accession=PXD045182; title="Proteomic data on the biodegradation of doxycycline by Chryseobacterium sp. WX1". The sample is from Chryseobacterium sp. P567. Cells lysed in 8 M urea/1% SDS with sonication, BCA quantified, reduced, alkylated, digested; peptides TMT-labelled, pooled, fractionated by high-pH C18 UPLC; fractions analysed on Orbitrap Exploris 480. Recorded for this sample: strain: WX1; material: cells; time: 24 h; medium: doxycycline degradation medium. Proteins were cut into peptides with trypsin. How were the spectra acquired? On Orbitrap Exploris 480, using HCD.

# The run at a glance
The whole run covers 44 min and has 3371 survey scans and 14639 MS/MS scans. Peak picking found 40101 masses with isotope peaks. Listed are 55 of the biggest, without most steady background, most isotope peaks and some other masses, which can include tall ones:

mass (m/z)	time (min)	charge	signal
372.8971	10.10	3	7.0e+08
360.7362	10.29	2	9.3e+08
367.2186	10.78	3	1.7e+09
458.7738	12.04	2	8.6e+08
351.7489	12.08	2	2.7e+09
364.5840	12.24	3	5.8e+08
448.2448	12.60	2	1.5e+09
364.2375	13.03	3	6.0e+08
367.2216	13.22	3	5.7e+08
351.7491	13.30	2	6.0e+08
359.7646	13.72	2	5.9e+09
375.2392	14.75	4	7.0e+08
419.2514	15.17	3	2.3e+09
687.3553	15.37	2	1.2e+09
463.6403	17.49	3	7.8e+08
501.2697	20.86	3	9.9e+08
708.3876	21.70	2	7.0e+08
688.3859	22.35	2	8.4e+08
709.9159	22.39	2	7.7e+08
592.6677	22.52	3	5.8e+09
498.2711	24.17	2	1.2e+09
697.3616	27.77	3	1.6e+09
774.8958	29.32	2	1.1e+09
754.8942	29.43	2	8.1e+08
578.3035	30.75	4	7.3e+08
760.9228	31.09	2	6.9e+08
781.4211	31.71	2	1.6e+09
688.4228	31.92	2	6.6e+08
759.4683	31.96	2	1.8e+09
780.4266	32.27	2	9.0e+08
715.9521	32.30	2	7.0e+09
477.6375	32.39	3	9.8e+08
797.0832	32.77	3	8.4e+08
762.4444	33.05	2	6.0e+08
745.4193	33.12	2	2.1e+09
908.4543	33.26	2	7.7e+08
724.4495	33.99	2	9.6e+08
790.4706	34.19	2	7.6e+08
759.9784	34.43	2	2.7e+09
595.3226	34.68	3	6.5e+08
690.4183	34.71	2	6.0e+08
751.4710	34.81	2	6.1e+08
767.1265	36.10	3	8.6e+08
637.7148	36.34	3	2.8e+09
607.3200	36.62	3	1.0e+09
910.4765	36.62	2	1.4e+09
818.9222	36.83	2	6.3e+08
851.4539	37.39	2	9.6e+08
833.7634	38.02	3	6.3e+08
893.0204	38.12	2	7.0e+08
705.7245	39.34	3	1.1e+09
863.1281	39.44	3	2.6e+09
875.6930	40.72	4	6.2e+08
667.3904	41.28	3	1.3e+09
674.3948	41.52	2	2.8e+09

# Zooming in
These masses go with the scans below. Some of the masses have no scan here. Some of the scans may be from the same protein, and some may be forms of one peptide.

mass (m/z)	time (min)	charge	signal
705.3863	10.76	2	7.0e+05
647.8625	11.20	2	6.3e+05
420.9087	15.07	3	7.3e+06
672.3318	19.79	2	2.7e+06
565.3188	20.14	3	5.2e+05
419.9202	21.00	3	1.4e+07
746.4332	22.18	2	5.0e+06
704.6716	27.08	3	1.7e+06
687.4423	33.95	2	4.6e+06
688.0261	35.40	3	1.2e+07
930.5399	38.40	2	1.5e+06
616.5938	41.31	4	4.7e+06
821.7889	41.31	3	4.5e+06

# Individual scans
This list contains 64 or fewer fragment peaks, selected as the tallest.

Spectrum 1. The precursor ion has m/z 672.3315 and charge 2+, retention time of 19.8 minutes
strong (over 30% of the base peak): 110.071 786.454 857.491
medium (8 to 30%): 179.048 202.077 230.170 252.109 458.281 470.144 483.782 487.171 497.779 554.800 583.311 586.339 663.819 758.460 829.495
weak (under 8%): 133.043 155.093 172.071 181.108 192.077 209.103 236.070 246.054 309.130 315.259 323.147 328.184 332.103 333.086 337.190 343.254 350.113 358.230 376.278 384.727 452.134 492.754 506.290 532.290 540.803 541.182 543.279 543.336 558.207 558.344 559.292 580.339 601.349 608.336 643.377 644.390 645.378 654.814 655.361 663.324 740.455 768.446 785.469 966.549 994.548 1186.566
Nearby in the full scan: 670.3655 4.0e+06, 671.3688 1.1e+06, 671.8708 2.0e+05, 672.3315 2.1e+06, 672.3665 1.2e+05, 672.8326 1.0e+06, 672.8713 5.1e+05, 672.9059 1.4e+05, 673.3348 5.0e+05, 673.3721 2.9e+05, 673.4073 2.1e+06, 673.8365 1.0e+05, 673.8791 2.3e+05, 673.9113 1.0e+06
What each peak is: y1 = 179.048, y2 = 236.070, y3 = 350.113, y4 = 487.171, y5 = 558.207, b1 = 343.254, b2 = 458.281, b3 = 586.339, b5 = 786.454, b6 = 857.491, b7 = 994.548, b7^2 = 497.779, b8^2 = 554.800, b9^2 = 583.311, y3-H2O = 332.103, y3-NH3 = 333.086, y4-NH3 = 470.144, y5-NH3 = 541.182, b4-H2O = 655.361, b5-H2O = 768.446, a1 = 315.259, a3 = 558.344, a5 = 758.460, a6 = 829.495, precursor-H2O^2 = 663.324, precursor-NH3^2 = 663.819, internal NG = 172.071, internal AH-CO = 181.108, internal AH = 209.103, internal HN = 252.109, internal HNG = 309.130, internal AHN = 323.147, imm H = 110.071, imm C(cam) = 133.043, tag ion = 230.170
Putative IDs:
  [TMT6plex]-IDQSLAHNGC[Carbamidomethyl] - firm, 99%
Protein: Riboflavin synthase (EU348_01790, A0A411DHX6, Chryseobacterium indologenes)

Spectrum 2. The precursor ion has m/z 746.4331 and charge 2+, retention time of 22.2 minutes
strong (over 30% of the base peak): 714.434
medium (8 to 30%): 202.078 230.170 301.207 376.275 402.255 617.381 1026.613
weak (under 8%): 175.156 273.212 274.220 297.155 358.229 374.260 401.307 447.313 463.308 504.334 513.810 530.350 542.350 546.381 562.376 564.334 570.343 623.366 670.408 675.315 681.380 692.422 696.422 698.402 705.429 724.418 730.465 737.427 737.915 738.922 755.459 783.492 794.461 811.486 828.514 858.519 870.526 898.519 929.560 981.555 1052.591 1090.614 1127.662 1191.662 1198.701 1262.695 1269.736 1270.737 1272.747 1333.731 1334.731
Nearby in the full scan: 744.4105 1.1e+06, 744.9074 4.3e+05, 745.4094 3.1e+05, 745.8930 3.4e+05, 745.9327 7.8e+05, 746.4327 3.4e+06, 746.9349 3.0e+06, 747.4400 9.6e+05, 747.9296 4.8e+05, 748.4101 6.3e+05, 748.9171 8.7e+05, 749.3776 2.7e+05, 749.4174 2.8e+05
What each peak is: y1 = 376.275, y2 = 447.313, y4 = 681.380, y5 = 794.461, y8 = 1090.614, y9 = 1191.662, b1 = 301.207, b2 = 402.255, b4 = 570.343, b5 = 698.402, b6 = 811.486, b7 = 898.519, y3-CH4SO = 530.350, y4-CH4SO = 617.381, y5-CH4SO = 730.465, y6-CH4SO = 858.519, y7-CH4SO = 929.560, y8-CH4SO = 1026.613, y9-CH4SO = 1127.662, b8-CH4SO = 981.555, b9-CH4SO = 1052.591, a1 = 273.212, a2 = 374.260, a4 = 542.350, a5 = 670.408, a6 = 783.492, a7 = 870.526, precursor-CH4SO^2 = 714.434, precursor-H2O^2 = 737.427, precursor-NH3^2 = 737.915, internal PAQ = 297.155, tag ion = 230.170
Putative IDs:
  [TMT6plex]-ATPAQISM[Oxidation]AK[TMT6plex] - firm, 99%
Protein: glutaryl-CoA dehydrogenase (ETF) (EU348_21360, A0A411DTB2, Chryseobacterium indologenes)

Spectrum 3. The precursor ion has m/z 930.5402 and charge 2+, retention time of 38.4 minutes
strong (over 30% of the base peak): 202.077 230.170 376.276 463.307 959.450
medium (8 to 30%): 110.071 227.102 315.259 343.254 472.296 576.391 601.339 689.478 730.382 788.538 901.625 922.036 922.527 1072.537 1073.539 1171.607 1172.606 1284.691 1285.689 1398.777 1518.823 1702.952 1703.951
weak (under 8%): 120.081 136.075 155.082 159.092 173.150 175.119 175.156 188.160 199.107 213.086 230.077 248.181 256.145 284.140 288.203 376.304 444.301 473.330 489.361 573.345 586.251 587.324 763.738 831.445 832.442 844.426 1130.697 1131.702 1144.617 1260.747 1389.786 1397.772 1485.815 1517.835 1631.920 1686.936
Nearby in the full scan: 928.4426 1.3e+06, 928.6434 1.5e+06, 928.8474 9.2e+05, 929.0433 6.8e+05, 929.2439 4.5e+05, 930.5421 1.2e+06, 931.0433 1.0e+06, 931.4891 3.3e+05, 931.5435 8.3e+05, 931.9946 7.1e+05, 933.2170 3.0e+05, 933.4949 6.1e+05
What each peak is: y1 = 376.276, y2 = 463.307, y3 = 576.391, y4 = 689.478, y5 = 788.538, y6 = 901.625, y8 = 1130.697, y11 = 1517.835, b1 = 343.254, b2 = 472.296, b3 = 601.339, b4 = 730.382, b5 = 844.426, b6 = 959.450, b7 = 1072.537, b8 = 1171.607, b9 = 1284.691, b10 = 1397.772, a1 = 315.259, a2 = 444.301, a3 = 573.345, internal ND = 230.077, tag ion = 230.170, b7 isotope = 1073.539, y8 isotope = 1131.702, b8 isotope = 1172.606, b9 isotope = 1285.689
Putative IDs:
  [TMT6plex]-IEEENDLVLLSK[TMT6plex] - firm, 99%
Protein: DNA 3'-5' helicase (EU348_19790, A0A411DSE8, Chryseobacterium indologenes)

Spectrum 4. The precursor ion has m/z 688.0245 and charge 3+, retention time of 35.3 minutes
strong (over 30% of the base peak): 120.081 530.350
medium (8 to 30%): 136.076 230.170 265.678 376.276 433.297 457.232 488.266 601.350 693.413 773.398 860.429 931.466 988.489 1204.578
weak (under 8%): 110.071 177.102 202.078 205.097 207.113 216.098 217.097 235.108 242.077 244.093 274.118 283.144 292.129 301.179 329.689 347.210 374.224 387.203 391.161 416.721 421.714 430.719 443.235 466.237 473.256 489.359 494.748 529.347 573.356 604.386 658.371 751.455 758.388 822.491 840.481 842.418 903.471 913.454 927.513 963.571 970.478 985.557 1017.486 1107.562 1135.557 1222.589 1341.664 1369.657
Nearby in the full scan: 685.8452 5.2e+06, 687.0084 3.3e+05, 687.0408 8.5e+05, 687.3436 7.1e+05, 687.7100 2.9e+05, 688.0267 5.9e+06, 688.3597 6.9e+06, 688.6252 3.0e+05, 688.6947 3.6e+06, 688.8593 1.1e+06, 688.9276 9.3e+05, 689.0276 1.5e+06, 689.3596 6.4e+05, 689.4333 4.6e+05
What each peak is: y1 = 376.276, y2 = 433.297, y3 = 530.350, y3^2 = 265.678, y4 = 693.413, y4^2 = 347.210, y5 = 840.481, y6 = 927.513, b2 = 374.224, b3 = 488.266, b4 = 601.350, b5 = 658.371, b6 = 773.398, b8 = 931.466, b9 = 988.489, b10 = 1135.557, b11 = 1222.589, b12 = 1369.657, b8-H2O = 913.454, b9-H2O = 970.478, b11-H2O = 1204.578, a4 = 573.356, a8 = 903.471, a10 = 1107.562, a12 = 1341.664, internal GF-CO = 177.102, internal GF = 205.097, internal FS-CO = 207.113, internal ASG = 216.098, internal FS-H2O = 217.097, internal FS = 235.108, internal GDA = 244.093, internal SGF-H2O = 274.118, internal SGF = 292.129, imm F = 120.081, imm Y = 136.076, tag ion = 230.170
Putative IDs:
  [TMT6plex]-SGNLGDASGFSFYPGK[TMT6plex] - tentative, 55%
  [TMT6plex]-SGNLGDSAGFSFYPGK[TMT6plex] - tentative, 45%
Two adjacent residues could be the other way round.
Protein: Aminotransferase (AOB46_07670, A0A0N0IWN4, Chryseobacterium indologenes), if the peptide is right

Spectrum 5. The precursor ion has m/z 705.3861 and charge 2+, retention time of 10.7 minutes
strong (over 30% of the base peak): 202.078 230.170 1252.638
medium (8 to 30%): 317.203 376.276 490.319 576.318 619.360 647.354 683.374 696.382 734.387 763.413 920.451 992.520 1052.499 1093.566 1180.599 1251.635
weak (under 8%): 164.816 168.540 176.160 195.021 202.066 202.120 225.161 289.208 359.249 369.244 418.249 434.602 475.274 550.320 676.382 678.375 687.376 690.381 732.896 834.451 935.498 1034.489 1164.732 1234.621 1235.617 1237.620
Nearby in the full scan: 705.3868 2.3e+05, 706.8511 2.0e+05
What each peak is: y1 = 376.276, y2 = 490.319, y3 = 619.360, y4 = 676.382, y5 = 763.413, y6 = 834.451, y7 = 935.498, y8 = 992.520, y9 = 1093.566, b1 = 317.203, b2 = 418.249, b3 = 475.274, b4 = 576.318, b5 = 647.354, b6 = 734.387, b8 = 920.451, b9 = 1034.489, y1-NH3 = 359.249, a1 = 289.208, precursor-H2O^2 = 696.382, tag ion = 230.170
Putative IDs:
  [TMT6plex]-STGTASGENK[TMT6plex] - firm, 99%
Protein: Cell division protein FtsZ (ftsZ, A0A411DSA1, Chryseobacterium indologenes)

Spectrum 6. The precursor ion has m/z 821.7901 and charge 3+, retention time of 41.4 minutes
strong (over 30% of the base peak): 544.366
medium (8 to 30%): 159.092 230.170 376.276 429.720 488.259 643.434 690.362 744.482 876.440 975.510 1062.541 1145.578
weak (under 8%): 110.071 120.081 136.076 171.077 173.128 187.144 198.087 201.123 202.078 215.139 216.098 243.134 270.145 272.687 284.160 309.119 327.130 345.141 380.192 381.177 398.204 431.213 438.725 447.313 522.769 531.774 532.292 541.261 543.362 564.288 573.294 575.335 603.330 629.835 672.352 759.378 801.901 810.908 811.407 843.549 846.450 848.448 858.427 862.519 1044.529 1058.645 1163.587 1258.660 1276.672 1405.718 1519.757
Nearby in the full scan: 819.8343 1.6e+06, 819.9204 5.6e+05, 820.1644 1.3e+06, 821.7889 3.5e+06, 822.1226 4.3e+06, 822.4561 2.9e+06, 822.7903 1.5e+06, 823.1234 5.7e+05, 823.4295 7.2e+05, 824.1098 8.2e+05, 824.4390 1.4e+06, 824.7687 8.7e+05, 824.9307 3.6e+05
What each peak is: y1 = 376.276, y2 = 447.313, y3 = 544.366, y3^2 = 272.687, y4 = 643.434, y5 = 744.482, y6 = 843.549, y8 = 1058.645, b3 = 532.292, b4 = 603.330, b5 = 690.362, b6 = 876.440, b7 = 975.510, b8 = 1062.541, b9 = 1163.587, b10 = 1276.672, b11 = 1405.718, b12 = 1519.757, b5-H2O = 672.352, b6-H2O = 858.427, b8-H2O = 1044.529, b9-H2O = 1145.578, b10-H2O = 1258.660, a4 = 575.335, a6 = 848.448, internal TV-CO = 173.128, internal TL-CO = 187.144, internal NT-H2O = 198.087, internal TV = 201.123, internal TL = 215.139, internal NT = 216.098, internal LE = 243.134, internal ENT-H2O = 327.130, internal ENT = 345.141, internal STLE = 431.213, imm W = 159.092, tag ion = 230.170
Putative IDs:
  [TMT6plex]-TSNASWVSTLENTVTVPAK[TMT6plex] - firm, 99%
Protein: DUF916 domain-containing protein (EU348_00705, A0A411DTW3, Chryseobacterium indologenes)

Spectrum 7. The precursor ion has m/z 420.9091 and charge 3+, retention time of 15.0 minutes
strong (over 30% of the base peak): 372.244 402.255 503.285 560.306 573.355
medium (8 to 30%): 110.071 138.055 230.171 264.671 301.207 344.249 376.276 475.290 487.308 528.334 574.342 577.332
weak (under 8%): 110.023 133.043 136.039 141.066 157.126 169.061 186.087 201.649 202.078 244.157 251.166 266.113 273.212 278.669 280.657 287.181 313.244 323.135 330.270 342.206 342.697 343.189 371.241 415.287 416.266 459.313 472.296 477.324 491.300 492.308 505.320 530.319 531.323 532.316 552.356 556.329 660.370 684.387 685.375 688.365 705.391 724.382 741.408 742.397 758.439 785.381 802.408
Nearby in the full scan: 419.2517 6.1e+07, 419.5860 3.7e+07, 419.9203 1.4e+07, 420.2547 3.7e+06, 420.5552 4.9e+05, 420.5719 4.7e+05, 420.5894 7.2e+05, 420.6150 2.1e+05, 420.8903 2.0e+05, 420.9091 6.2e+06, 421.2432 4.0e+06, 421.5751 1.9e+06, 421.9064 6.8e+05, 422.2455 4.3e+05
What each peak is: y1 = 376.276, y2 = 459.313, y3 = 573.355, y3^2 = 287.181, y5 = 758.439, b1 = 301.207, b2 = 372.244, b3 = 503.285, b4 = 560.306, b5 = 688.365, b6 = 802.408, y3-NH3 = 556.329, y3-NH3^2 = 278.669, y4-NH3 = 684.387, y4-H2O^2 = 342.206, y4-NH3^2 = 342.697, y5-NH3 = 741.408, b6-NH3 = 785.381, a1 = 273.212, a2 = 344.249, a3 = 475.290, a5 = 660.370, internal GQ = 186.087, tag ion = 230.171
Putative IDs:
  [TMT6plex]-AAMGQNT[Dehydrated]K[TMT6plex] - good, 90%
Protein: Cell division protein FtsZ (ftsZ, A0A411DSA1, Chryseobacterium indologenes)

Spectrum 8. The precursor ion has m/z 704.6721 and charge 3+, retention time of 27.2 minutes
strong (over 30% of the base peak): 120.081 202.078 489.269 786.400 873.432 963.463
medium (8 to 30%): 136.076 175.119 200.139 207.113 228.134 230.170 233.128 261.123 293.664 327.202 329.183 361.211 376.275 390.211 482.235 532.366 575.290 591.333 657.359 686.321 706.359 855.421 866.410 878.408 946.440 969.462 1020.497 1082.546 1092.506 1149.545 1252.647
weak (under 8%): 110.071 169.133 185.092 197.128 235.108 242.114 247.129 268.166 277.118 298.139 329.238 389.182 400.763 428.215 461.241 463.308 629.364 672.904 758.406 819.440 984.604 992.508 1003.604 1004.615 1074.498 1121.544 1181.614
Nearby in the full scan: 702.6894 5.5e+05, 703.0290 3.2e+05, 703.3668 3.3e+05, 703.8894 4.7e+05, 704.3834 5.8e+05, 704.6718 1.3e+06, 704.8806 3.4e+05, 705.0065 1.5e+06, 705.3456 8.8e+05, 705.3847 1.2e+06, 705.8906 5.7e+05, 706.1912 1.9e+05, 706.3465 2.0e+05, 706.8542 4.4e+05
What each peak is: y1 = 175.119, y3 = 390.211, y5 = 575.290, y7 = 866.410, y8 = 963.463, y8^2 = 482.235, y9 = 1092.506, b1 = 361.211, b2 = 489.269, b4 = 657.359, b5 = 786.400, b6 = 873.432, b7 = 1020.497, b8 = 1149.545, y6-NH3 = 686.321, y8-NH3 = 946.440, y9-H2O = 1074.498, b6-H2O = 855.421, a4 = 629.364, a5 = 758.406, a7 = 992.508, a8 = 1121.544, internal SF-CO = 207.113, internal PY-CO = 233.128, internal SF = 235.108, internal PY = 261.123, internal FE = 277.118, internal PAE = 298.139, internal PYQ = 389.182, imm F = 120.081, imm Y = 136.076, tag ion = 230.170
Putative IDs:
  [TMT6plex]-MQPAESFEPYQNASQR - firm, 99%
Protein: AraC family transcriptional regulator (EU348_09660, A0A411DM43, Chryseobacterium indologenes)

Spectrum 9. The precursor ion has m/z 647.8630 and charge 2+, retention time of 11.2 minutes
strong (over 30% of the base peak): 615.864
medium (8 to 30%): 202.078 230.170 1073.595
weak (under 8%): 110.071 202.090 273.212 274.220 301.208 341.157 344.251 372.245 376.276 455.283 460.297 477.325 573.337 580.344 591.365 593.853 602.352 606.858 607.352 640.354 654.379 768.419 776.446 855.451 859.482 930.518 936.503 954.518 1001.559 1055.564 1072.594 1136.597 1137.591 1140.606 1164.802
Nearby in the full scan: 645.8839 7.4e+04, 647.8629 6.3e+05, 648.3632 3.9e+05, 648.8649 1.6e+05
Relative to scan 7, this peptide measures about 34.01 Da heavier. Shared peaks include that scan's b1, b2 and y1.
What each peak is: y1 = 376.276, y2 = 477.325, y3 = 591.365, y5 = 776.446, b1 = 301.208, b2 = 372.245, y2-NH3 = 460.297, y6-CH4SO = 859.482, y7-CH4SO = 930.518, b3-CH4SO = 455.283, b7-CH4SO = 855.451, a1 = 273.212, a2 = 344.251, precursor-CH4SO^2 = 615.864, tag ion = 230.170
Putative IDs:
  [TMT6plex]-AAM[Oxidation]GQNTK[TMT6plex] - good, 90%
Protein: Cell division protein FtsZ (ftsZ, A0A411DSA1, Chryseobacterium indologenes)

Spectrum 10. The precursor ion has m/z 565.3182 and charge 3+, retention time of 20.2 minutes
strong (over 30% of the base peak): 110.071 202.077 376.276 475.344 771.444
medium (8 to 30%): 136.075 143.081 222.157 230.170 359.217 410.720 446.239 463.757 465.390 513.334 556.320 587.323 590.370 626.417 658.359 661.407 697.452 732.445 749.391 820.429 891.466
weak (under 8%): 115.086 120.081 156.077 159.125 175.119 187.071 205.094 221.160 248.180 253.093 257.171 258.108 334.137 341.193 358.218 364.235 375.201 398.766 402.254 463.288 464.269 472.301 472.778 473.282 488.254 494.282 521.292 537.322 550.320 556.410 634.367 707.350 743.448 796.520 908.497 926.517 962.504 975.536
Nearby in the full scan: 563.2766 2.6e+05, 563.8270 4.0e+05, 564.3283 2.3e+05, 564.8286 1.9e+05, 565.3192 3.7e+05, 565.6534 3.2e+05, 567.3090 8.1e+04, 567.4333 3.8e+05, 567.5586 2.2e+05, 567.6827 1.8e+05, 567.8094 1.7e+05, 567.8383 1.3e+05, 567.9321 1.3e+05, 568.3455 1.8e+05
What each peak is: y1 = 376.276, y2 = 475.344, y3 = 590.370, y4 = 661.407, y5 = 732.445, y8^2 = 473.282, b3 = 364.235, b6 = 634.367, b7 = 749.391, b7^2 = 375.201, b8 = 820.429, b8^2 = 410.720, b9 = 891.466, b9^2 = 446.239, b10 = 962.504, internal AA-CO = 115.086, internal AA = 143.081, internal AD = 187.071, internal AAD = 258.108, imm H = 110.071, tag ion = 230.170
Putative IDs:
  LLHQAADAAAAADVK[TMT6plex] - firm, 99%
Protein: Cation:proton antiporter (EU348_03645, A0A411DJ17, Chryseobacterium indologenes)

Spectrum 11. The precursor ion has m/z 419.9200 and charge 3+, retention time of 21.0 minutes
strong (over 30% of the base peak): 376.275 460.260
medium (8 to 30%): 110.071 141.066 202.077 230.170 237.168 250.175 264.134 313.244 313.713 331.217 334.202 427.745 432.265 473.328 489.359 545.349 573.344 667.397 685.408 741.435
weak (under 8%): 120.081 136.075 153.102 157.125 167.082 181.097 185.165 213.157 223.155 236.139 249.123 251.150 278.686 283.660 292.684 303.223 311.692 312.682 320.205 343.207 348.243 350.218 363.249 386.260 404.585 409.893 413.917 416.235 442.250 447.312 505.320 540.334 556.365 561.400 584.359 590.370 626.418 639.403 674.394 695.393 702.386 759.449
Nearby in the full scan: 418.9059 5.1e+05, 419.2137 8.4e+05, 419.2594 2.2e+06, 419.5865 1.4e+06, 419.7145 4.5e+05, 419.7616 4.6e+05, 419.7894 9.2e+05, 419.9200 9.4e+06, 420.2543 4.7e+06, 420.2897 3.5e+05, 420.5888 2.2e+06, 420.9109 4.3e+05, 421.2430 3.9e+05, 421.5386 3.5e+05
What each peak is: y1 = 376.275, y2 = 473.328, y2^2 = 237.168, y3 = 556.365, y3^2 = 278.686, y4 = 685.408, y4^2 = 343.207, b1 = 331.217, b2 = 460.260, b3 = 573.344, b4 = 702.386, y4-H2O = 667.397, y4-H2O^2 = 334.202, b2-H2O = 442.250, a1 = 303.223, a2 = 432.265, a3 = 545.349, a4 = 674.394, precursor-H2O^3 = 413.917, internal T[Dehydrated]P-CO = 153.102, internal T[Dehydrated]P = 181.097, tag ion = 230.170
Putative IDs:
  [TMT6plex]-TEIET[Dehydrated]PK[TMT6plex] - good, 90%
Protein: Cell division protein FtsZ (ftsZ, A0A411DSA1, Chryseobacterium indologenes)

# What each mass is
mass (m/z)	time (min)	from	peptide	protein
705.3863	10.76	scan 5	[TMT6plex]-STGTASGENK[TMT6plex]	ftsZ
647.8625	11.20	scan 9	[TMT6plex]-AAM[Oxidation]GQNTK[TMT6plex]	ftsZ
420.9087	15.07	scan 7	[TMT6plex]-AAMGQNT[Dehydrated]K[TMT6plex]	ftsZ
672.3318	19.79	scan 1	[TMT6plex]-IDQSLAHNGC[Carbamidomethyl]	Riboflavin synthase (A0A411DHX6)
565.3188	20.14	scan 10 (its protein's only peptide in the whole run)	LLHQAADAAAAADVK[TMT6plex]	Cation:proton antiporter (A0A411DJ17) (rests on one peptide)
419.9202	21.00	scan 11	[TMT6plex]-TEIET[Dehydrated]PK[TMT6plex]	ftsZ
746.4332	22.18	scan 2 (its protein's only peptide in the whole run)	[TMT6plex]-ATPAQISM[Oxidation]AK[TMT6plex]	glutaryl-CoA dehydrogenase (ETF) (A0A411DTB2) (rests on one peptide)
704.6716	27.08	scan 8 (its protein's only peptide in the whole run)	[TMT6plex]-MQPAESFEPYQNASQR	AraC family transcriptional regulator (A0A411DM43) (rests on one peptide)
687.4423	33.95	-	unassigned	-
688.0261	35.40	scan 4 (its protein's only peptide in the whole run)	[TMT6plex]-SGNLGDASGFSFYPGK[TMT6plex] (uncertain)	Aminotransferase (A0A0N0IWN4), if the peptide is right (rests on one peptide)
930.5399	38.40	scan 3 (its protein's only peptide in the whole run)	[TMT6plex]-IEEENDLVLLSK[TMT6plex]	DNA 3'-5' helicase (A0A411DSE8) (rests on one peptide)
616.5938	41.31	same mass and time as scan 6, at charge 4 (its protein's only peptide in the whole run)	[TMT6plex]-TSNASWVSTLENTVTVPAK[TMT6plex]	DUF916 domain-containing protein (A0A411DTW3) (rests on one peptide)
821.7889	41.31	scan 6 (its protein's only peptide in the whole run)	[TMT6plex]-TSNASWVSTLENTVTVPAK[TMT6plex]	DUF916 domain-containing protein (A0A411DTW3) (rests on one peptide)

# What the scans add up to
- Scans 5, 7, 9 and 11: 3 peptides of Cell division protein FtsZ (ftsZ, A0A411DSA1, Chryseobacterium indologenes). These scans cover residues 98-105, 234-243 and 543-549 of its 637 residues.